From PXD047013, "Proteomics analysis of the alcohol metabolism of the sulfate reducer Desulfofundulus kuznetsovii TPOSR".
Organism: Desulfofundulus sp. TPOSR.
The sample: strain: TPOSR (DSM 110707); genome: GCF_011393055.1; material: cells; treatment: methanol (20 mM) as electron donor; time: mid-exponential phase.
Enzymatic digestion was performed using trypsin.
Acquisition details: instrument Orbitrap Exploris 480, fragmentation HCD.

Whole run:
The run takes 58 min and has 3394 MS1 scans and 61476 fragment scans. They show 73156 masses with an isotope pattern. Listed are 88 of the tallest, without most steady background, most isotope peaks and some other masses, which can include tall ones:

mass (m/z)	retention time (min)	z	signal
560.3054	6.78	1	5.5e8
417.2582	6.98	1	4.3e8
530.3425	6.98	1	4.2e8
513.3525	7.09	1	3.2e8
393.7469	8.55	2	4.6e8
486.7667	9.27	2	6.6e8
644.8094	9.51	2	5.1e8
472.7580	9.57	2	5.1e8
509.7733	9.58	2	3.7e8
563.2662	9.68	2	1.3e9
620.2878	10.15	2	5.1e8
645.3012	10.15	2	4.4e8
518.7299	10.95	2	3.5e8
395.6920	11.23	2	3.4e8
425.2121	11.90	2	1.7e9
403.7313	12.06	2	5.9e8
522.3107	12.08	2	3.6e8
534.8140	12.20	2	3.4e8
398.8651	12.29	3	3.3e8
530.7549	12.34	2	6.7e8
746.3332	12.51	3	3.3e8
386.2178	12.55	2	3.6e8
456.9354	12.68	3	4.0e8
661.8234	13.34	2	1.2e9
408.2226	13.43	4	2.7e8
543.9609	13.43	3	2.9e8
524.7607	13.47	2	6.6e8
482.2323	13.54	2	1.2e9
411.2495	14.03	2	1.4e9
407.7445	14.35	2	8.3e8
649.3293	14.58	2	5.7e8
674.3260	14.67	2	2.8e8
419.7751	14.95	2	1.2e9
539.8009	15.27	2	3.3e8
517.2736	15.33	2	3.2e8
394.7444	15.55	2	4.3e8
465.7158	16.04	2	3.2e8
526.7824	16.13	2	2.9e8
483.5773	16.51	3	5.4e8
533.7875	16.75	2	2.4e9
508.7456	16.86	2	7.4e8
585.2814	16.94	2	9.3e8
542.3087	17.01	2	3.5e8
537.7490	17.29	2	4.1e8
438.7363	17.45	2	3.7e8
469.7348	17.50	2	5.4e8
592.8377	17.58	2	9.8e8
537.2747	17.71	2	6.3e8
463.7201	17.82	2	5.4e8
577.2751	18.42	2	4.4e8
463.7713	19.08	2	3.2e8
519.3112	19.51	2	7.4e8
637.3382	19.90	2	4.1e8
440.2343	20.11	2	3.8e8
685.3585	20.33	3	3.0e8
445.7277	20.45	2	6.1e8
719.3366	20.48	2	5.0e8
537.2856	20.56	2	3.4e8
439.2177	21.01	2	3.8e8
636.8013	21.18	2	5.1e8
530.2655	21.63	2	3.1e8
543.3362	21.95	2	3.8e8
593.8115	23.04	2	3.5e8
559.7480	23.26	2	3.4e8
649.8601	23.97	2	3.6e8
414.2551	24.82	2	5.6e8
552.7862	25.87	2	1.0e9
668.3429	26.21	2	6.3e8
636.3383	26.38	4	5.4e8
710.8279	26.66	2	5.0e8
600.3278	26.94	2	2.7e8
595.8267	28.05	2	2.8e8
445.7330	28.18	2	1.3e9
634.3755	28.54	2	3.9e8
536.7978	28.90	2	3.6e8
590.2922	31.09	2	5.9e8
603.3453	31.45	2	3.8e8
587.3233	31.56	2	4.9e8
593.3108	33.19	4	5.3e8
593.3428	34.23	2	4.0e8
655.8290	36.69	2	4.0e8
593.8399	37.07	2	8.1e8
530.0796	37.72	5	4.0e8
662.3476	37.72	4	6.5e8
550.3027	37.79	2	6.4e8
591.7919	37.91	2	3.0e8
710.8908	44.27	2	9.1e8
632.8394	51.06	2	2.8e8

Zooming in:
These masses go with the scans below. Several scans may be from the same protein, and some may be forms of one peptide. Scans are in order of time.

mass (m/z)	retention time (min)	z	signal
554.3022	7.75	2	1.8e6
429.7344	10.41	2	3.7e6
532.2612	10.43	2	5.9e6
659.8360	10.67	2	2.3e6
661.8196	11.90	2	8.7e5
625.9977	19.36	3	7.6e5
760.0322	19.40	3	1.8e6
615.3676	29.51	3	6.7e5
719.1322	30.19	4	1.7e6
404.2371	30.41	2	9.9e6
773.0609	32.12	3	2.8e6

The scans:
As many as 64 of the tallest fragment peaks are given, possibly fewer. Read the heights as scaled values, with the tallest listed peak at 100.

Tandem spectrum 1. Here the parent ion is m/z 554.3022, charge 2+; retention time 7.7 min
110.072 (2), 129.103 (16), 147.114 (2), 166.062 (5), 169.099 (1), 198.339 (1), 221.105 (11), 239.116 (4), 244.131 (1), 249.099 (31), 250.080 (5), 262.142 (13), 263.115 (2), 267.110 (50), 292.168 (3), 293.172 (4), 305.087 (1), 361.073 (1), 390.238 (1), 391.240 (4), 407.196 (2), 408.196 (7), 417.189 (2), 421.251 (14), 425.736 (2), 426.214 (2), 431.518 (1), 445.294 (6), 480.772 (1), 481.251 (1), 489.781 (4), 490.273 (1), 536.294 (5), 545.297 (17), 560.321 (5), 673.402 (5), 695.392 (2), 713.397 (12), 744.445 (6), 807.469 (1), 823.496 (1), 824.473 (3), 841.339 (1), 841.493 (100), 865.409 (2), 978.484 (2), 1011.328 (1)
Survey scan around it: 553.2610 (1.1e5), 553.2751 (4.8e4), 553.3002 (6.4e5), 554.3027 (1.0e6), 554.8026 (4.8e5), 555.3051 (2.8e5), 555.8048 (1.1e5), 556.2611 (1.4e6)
Ions assigned:
- H immonium, 110.072
- y1-H2O, 129.103
- y1, 147.114
- internal PA, 169.099
- a2, 239.116
- b2-H2O, 249.099
- b2, 267.110
- b4-H2O, 417.189
- y8^2, 421.251
- y4, 445.294
- y9-H2O^2, 480.772
- b9^2, 481.251
- y9^2, 489.781
- prec-H2O^2, 545.297
- y5, 560.321
- y6, 673.402
- y7, 744.445
- y8-H2O, 823.496
- y8-NH3, 824.473
- y8, 841.493
Peptide call: EHPALDAARK [0.99]

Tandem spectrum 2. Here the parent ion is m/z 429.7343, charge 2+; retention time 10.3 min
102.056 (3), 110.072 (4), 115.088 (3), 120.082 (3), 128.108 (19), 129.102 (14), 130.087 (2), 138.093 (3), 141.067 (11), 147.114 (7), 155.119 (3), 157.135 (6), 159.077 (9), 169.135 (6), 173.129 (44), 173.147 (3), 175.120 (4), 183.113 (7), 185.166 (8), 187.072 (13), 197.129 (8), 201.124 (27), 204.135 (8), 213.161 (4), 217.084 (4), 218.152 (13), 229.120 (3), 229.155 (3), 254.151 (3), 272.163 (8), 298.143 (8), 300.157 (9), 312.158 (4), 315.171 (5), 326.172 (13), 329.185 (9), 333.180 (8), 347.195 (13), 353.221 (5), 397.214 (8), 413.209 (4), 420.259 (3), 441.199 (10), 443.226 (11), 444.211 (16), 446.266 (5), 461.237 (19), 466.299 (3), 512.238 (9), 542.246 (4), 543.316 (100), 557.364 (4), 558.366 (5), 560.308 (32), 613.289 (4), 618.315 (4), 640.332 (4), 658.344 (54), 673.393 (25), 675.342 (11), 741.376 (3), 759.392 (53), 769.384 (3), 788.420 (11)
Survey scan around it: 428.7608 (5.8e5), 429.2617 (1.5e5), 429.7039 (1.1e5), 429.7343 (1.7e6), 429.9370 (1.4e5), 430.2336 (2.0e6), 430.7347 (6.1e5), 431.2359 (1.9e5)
Ions assigned:
- E immonium, 102.056
- y1-H2O, 129.102
- y1-NH3, 130.087
- y1, 147.114
- internal PV-CO, 169.135
- a2, 173.129
- b2-H2O, 183.113
- internal PV, 197.129
- b2, 201.124
- internal TD, 217.084
- y2, 218.152
- internal VE, 229.120
- y5^2, 272.163
- b3-H2O, 298.143
- internal VEA, 300.157
- internal DPV, 312.158
- internal PVE, 326.172
- y3-H2O, 329.185
- y3, 347.195
- internal PVEA, 397.214
- b4, 413.209
- internal DPVE, 441.199
- y4, 446.266
- y5, 543.316
- y6-H2O, 640.332
- y6, 658.344
- y7-H2O, 741.376
- y7, 759.392
Peptide call: VTDPVEAK [0.99]

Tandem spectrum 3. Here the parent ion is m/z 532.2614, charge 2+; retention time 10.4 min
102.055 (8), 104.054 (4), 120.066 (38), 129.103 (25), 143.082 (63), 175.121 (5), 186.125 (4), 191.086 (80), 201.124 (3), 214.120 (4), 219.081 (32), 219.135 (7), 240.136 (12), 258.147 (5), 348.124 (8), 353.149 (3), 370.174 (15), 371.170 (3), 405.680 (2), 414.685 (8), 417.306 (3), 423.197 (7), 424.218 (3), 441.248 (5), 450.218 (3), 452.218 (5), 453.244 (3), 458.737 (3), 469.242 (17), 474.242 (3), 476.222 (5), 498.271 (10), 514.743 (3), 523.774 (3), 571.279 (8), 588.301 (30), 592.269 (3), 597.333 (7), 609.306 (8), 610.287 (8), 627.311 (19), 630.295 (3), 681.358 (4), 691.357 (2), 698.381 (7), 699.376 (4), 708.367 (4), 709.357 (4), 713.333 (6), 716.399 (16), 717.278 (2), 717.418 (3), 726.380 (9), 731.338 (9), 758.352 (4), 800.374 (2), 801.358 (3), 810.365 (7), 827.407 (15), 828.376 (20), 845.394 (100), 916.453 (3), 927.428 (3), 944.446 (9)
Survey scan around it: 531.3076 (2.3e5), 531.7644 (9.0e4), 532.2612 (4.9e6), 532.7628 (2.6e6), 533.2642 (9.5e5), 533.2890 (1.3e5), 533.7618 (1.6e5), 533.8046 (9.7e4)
Ions assigned:
- y1-H2O, 102.055
- M immonium, 104.054
- y1, 120.066
- internal NV-CO, 186.125
- a2, 191.086
- y2-H2O, 201.124
- internal NV, 214.120
- b2, 219.081
- y2, 219.135
- internal EK-H2O, 240.136
- internal EK, 258.147
- b3, 348.124
- internal PGTN, 370.174
- b8-NH3^2, 414.685
- b8^2, 423.197
- internal PGTNV, 469.242
- b4, 476.222
- y6-NH3, 571.279
- y6, 588.301
- b6, 630.295
- y7-H2O, 698.381
- y7-NH3, 699.376
- b7-H2O, 713.333
- y7, 716.399
- b7, 731.338
- b8, 845.394
- b9-NH3, 927.428
Peptide call: SMEKPGTNVT [0.99]

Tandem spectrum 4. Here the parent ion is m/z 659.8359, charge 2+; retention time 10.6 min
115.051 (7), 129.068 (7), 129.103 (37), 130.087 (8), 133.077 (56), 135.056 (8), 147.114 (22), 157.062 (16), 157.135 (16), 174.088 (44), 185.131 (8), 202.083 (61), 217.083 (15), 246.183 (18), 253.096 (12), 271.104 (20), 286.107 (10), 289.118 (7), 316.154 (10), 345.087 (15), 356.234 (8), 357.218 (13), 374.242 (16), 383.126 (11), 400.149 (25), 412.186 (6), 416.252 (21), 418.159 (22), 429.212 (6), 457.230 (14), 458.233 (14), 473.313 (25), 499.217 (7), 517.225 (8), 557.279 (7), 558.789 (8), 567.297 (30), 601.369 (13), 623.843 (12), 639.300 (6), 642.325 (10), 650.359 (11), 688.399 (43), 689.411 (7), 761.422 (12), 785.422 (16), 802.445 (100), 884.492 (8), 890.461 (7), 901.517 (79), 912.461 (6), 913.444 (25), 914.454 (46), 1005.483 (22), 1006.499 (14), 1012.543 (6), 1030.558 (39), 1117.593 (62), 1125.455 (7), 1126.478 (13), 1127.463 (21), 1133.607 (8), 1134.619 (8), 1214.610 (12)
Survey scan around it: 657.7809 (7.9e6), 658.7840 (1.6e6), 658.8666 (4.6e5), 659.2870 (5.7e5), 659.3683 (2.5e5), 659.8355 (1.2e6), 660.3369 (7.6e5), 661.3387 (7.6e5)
Ions assigned:
- y1-H2O, 129.103
- y1-NH3, 130.087
- y1, 147.114
- a2, 174.088
- b2, 202.083
- internal SE, 217.083
- y2, 246.183
- b3-H2O, 271.104
- b3, 289.118
- internal SEV, 316.154
- y3-H2O, 356.234
- y3-NH3, 357.218
- y3, 374.242
- b4-H2O, 400.149
- b4, 418.159
- internal VNSQ, 429.212
- y4, 473.313
- b5-H2O, 499.217
- b5, 517.225
- y5, 601.369
- y6, 688.399
- y7-NH3, 785.422
- y7, 802.445
- y8-NH3, 884.492
- y8, 901.517
- y9-H2O, 1012.543
- y9, 1030.558
- y10, 1117.593
Peptide call: NSSEVNSQVQVK [0.99]

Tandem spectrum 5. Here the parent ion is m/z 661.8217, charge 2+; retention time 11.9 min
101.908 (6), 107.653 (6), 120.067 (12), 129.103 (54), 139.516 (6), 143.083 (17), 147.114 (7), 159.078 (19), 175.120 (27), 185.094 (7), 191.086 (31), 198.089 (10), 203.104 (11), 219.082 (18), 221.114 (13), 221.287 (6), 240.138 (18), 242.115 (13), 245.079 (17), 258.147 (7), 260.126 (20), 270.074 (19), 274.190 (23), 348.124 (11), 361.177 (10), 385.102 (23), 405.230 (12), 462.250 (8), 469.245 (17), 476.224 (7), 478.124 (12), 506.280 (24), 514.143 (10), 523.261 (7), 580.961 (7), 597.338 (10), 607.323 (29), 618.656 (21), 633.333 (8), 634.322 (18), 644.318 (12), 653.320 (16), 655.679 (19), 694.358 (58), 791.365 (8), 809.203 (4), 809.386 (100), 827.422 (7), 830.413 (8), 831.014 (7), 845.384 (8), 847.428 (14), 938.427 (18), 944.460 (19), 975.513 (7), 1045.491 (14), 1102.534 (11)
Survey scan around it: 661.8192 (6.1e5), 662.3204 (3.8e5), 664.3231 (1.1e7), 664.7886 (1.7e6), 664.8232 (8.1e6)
Compared with scan 3, the neutral mass is about 259.12 Da heavier. Recurring here: that scan's b2, b3, b4, b8 and y1. Moved by the same mass: that scan's y6 to 847.428 (y9 here), y7 to 975.513 (y10 here).
Ions assigned:
- y1, 120.067
- a2, 191.086
- y2-H2O, 203.104
- b2, 219.082
- y2, 221.114
- internal VTG-H2O, 240.138
- internal VTG, 258.147
- y3-H2O, 260.126
- b3, 348.124
- y4-H2O, 361.177
- internal PGTNV, 469.245
- b4, 476.224
- b10^2, 523.261
- prec-NH3^2, 653.320
- y9-NH3, 830.413
- b8, 845.384
- y9, 847.428
- b9, 944.460
- y10, 975.513
- b10, 1045.491
- b11, 1102.534
Peptide call: SMEKPGTNVTGTT [0.99]

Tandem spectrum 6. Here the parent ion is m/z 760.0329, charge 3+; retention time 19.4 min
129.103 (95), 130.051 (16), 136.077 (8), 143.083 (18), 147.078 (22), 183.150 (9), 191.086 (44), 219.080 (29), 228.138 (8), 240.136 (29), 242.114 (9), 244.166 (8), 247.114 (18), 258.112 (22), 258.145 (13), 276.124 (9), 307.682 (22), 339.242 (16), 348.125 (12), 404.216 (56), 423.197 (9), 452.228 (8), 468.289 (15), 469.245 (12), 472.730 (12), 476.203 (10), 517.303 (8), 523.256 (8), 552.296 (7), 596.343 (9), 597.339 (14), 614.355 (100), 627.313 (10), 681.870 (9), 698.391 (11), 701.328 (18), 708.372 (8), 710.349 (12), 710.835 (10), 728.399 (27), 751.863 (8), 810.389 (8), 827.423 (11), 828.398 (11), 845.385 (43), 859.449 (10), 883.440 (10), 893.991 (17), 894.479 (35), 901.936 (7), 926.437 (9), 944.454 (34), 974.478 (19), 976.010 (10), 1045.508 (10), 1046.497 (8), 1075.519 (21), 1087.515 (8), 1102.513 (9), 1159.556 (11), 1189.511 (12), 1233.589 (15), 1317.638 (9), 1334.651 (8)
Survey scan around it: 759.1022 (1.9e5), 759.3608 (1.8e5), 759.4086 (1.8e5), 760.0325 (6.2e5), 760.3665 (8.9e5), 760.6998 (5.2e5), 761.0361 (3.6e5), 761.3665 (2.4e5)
Compared with scan 5, this peptide measures about 955.45 Da heavier. Recurring here: that scan's b2, b3, b8, b9, b10, b10^2 and b11. Moved by the same mass: that scan's y1 to 1075.519 (y9 here).
Ions assigned:
- y1-NH3, 130.051
- y1, 147.078
- a2, 191.086
- b2, 219.080
- internal EK-H2O, 240.136
- y2-H2O, 258.112
- internal EK, 258.145
- y2, 276.124
- y5^2, 307.682
- internal PIK, 339.242
- b3, 348.125
- y3, 404.216
- b8^2, 423.197
- internal PIKE, 468.289
- internal PGTNV, 469.245
- b9^2, 472.730
- y4, 517.303
- b10^2, 523.256
- y5-H2O, 596.343
- y5-NH3, 597.339
- y5, 614.355
- b14-H2O^2, 701.328
- y6, 728.399
- b8, 845.385
- y7, 859.449
- y17^2, 901.936
- b9-H2O, 926.437
- b9, 944.454
- y8, 974.478
- b10, 1045.508
- y9, 1075.519
- y20-NH3^2, 1087.515
- b11, 1102.513
- y10-NH3, 1159.556
- y11, 1233.589
- y12, 1334.651
Peptide call: SMEKPGTNVTGTTDMNPIKEQ [0.99]

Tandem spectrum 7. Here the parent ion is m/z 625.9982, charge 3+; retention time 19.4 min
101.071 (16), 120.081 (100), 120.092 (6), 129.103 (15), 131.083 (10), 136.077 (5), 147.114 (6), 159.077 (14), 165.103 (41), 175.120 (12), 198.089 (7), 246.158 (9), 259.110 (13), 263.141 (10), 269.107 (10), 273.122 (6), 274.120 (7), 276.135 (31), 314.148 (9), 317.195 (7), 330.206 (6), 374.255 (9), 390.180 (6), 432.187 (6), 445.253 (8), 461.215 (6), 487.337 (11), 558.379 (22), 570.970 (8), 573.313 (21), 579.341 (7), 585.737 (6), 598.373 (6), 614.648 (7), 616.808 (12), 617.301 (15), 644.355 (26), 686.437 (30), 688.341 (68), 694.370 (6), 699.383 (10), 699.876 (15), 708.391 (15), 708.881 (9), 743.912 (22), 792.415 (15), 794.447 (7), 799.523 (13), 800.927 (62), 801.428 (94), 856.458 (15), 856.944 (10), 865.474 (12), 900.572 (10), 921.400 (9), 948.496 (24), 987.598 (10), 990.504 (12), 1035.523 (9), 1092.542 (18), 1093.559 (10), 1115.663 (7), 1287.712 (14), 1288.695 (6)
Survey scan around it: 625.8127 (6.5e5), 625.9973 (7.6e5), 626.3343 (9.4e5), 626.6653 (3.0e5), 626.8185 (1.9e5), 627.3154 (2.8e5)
Ions assigned:
- Q immonium, 101.071
- F immonium, 120.081
- y1-H2O, 129.103
- y1, 147.114
- b2-NH3, 259.110
- b2, 276.135
- internal QNA, 314.148
- y3, 374.255
- b3, 390.180
- b4, 461.215
- y4, 487.337
- y5, 558.379
- y12^2, 644.355
- y6, 686.437
- y13-H2O^2, 699.383
- y13-NH3^2, 699.876
- y13^2, 708.391
- y14^2, 743.912
- y15-NH3^2, 792.415
- y7, 799.523
- y15^2, 800.927
- y15^2 iso1, 801.428
- y8, 900.572
- y9, 987.598
- y10, 1115.663
- y12, 1287.712
Peptide call: FQNAQGDQSTLQAIARK [0.99]

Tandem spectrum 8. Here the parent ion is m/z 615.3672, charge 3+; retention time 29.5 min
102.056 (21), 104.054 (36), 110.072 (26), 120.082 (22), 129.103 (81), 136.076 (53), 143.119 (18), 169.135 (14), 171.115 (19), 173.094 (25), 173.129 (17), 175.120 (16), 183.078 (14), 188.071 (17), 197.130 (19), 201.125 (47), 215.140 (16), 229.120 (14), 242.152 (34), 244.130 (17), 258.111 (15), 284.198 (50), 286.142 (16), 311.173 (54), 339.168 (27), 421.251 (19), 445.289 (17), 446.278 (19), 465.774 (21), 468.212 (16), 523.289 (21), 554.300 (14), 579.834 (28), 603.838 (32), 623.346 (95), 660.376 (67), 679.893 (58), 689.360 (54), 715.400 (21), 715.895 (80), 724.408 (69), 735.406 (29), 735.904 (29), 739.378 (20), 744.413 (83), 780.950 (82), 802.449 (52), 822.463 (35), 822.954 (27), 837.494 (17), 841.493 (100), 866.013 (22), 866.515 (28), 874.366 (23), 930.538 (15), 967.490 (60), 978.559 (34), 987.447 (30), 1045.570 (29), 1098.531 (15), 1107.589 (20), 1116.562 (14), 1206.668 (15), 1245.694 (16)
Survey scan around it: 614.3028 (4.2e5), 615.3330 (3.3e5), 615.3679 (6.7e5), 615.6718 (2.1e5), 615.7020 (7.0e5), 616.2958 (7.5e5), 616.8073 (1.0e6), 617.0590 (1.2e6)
Compared with scan 1, the neutral mass is about 736.49 Da heavier. The peaks in common include scan 1's y4, y8 and y8^2.
Ions assigned:
- E immonium, 102.056
- H immonium, 110.072
- y1-H2O, 129.103
- a2, 143.119
- b2, 171.115
- b3, 284.198
- y8^2, 421.251
- y4, 445.289
- y10^2, 554.300
- y11^2, 603.838
- y12^2, 660.376
- y13-H2O^2, 715.400
- y13-NH3^2, 715.895
- y13^2, 724.408
- y14^2, 780.950
- y15^2, 837.494
- y8, 841.493
- y16^2, 866.013
- y16^2 iso1, 866.515
- y9, 978.559
- y10, 1107.589
- y11, 1206.668
Peptide call: LGIIQIVEHPALDAARK [0.99]
Likely also present: EAGVEISLDKINEISAR, charge 3, m/z 615.33; its peaks: y1 175.120, b3 258.111, y4 446.278, y6 689.360, y7 802.449, y8 930.538, y9 1045.570, y11 1245.694

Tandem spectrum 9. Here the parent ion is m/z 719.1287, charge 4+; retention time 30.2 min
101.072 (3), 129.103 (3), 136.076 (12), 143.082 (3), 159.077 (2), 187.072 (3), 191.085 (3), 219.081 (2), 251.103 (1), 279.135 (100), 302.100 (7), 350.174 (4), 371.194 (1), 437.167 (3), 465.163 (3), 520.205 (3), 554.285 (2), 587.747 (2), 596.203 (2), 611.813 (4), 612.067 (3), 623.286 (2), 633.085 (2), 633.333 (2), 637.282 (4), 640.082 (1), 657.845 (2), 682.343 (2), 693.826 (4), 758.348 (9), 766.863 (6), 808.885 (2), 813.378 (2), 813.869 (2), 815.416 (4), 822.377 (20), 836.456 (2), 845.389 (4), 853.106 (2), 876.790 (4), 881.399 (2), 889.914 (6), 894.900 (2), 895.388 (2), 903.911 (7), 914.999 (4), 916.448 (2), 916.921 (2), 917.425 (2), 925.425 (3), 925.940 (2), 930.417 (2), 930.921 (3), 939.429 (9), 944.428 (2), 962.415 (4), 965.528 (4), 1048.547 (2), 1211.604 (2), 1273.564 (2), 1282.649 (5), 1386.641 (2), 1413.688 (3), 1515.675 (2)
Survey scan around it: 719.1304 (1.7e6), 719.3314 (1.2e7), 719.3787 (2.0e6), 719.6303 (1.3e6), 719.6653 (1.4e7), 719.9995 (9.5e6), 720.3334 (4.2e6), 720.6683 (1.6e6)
Ions assigned:
- Q immonium, 101.072
- y1-H2O, 129.103
- a2, 191.085
- b2, 219.081
- b8, 845.389
- b17^2, 881.399
- y16^2, 914.999
- y17^2, 965.528
Peptide call: SMEKPGTNVTGTTDMNPIKEQLQLLK [0.60]; something else [0.40]

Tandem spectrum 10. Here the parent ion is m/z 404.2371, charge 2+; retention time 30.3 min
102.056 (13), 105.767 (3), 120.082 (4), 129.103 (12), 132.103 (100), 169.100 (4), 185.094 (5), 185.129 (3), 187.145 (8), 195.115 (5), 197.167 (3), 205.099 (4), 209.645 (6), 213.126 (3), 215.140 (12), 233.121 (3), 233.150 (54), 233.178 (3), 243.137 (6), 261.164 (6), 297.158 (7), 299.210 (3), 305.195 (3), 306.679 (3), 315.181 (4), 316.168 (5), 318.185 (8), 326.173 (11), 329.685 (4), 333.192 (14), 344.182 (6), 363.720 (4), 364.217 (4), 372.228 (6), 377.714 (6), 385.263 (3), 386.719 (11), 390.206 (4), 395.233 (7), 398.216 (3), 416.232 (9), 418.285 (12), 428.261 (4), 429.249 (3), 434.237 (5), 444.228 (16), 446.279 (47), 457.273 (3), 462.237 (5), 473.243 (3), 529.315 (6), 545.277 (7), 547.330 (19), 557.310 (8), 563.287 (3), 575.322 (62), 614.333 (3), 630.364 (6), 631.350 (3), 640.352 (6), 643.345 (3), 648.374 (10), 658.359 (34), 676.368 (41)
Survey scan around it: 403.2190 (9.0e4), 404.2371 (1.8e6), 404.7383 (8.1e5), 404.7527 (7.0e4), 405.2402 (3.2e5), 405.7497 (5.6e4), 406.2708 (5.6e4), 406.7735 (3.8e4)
Ions assigned:
- E immonium, 102.056
- F immonium, 120.082
- y1, 132.103
- b2-NH3, 169.100
- internal GF, 205.099
- y2-H2O, 215.140
- y2, 233.150
- internal LE, 243.137
- a3, 305.195
- b3-H2O, 315.181
- b3-NH3, 316.168
- internal GFL, 318.185
- b6-H2O^2, 329.685
- b3, 333.192
- y3-H2O, 344.182
- internal FLE, 390.206
- prec-H2O^2, 395.233
- a4, 418.285
- b4-NH3, 429.249
- b4, 446.279
- y4-H2O, 457.273
- a5, 547.330
- b5-H2O, 557.310
- b5, 575.322
- a6, 648.374
- b6-H2O, 658.359
- b6, 676.368
Peptide call: KGFLETL [0.90]

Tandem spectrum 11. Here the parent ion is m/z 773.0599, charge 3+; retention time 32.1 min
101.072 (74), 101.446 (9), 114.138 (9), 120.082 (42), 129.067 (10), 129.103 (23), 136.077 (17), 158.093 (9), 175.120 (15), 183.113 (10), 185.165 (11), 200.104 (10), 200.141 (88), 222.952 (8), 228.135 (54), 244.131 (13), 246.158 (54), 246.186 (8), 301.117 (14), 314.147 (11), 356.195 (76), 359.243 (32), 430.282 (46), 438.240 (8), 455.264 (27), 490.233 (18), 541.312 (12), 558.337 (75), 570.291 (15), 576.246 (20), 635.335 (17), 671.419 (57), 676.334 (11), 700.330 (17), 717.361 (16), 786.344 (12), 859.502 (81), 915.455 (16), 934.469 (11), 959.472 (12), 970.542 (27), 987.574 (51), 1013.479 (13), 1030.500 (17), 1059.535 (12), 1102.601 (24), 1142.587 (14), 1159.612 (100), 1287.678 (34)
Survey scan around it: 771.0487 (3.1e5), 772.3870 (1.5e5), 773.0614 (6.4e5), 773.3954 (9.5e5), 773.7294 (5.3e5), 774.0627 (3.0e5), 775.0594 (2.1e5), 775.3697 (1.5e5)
Ions assigned:
- Q immonium, 101.072
- F immonium, 120.082
- y1-NH3, 158.093
- y1, 175.120
- internal AQ, 200.104
- a2, 200.141
- b2, 228.135
- y2, 246.158
- internal QGD, 301.117
- internal QNA, 314.147
- b3, 356.195
- y3, 359.243
- y4, 430.282
- b4-NH3, 438.240
- b4, 455.264
- internal QVDF, 490.233
- y5-NH3, 541.312
- y5, 558.337
- b5, 570.291
- y12-H2O^2, 635.335
- y6, 671.419
- b6-NH3, 700.330
- b6, 717.361
- y8, 859.502
- b8, 959.472
- y9-NH3, 970.542
- y9, 987.574
- b9-NH3, 1013.479
- b9, 1030.500
- y10, 1102.601
- y11-NH3, 1142.587
- y11, 1159.612
- y12, 1287.678
Peptide call: NLQVDFQNAQGDQSTLQAIAR [0.99]

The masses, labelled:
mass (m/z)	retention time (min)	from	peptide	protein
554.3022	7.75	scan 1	EHPALDAARK	Putative ABC transport system substrate-binding protein (A0A1M6JRJ3)
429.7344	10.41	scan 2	VTDPVEAK	Putative ABC transport system substrate-binding protein (A0A1M6JRJ3)
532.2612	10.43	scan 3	SMEKPGTNVT	Putative ABC transport system substrate-binding protein (A0A1M6JRJ3)
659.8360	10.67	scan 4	NSSEVNSQVQVK	Putative ABC transport system substrate-binding protein (A0A1M6JRJ3)
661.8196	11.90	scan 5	SMEKPGTNVTGTT	Putative ABC transport system substrate-binding protein (A0A1M6JRJ3)
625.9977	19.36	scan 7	FQNAQGDQSTLQAIARK	Putative ABC transport system substrate-binding protein (A0A1M6JRJ3)
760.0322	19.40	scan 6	SMEKPGTNVTGTTDMNPIKEQ	Putative ABC transport system substrate-binding protein (A0A1M6JRJ3)
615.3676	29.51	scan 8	LGIIQIVEHPALDAARK	Putative ABC transport system substrate-binding protein (A0A1M6JRJ3)
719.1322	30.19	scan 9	SMEKPGTNVTGTTDMNPIKEQLQLLK (uncertain)	Putative ABC transport system substrate-binding protein (A0A1M6JRJ3), if the peptide is right
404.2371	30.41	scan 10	KGFLETL	Putative ABC transport system substrate-binding protein (A0A1M6JRJ3)
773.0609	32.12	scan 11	NLQVDFQNAQGDQSTLQAIAR	Putative ABC transport system substrate-binding protein (A0A1M6JRJ3)

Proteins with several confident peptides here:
- Scans 1, 2, 3, 4, 5, 6, 7, 8, 10 and 11: 10 peptides of Putative ABC transport system substrate-binding protein (SAMN02745219_02680, A0A1M6JRJ3, Desulfofundulus thermosubterraneus). These scans cover residues 38-60, 70-91, 125-132, 136-156 and 175-186 of its 330 residues. Scan 9 may belong here too.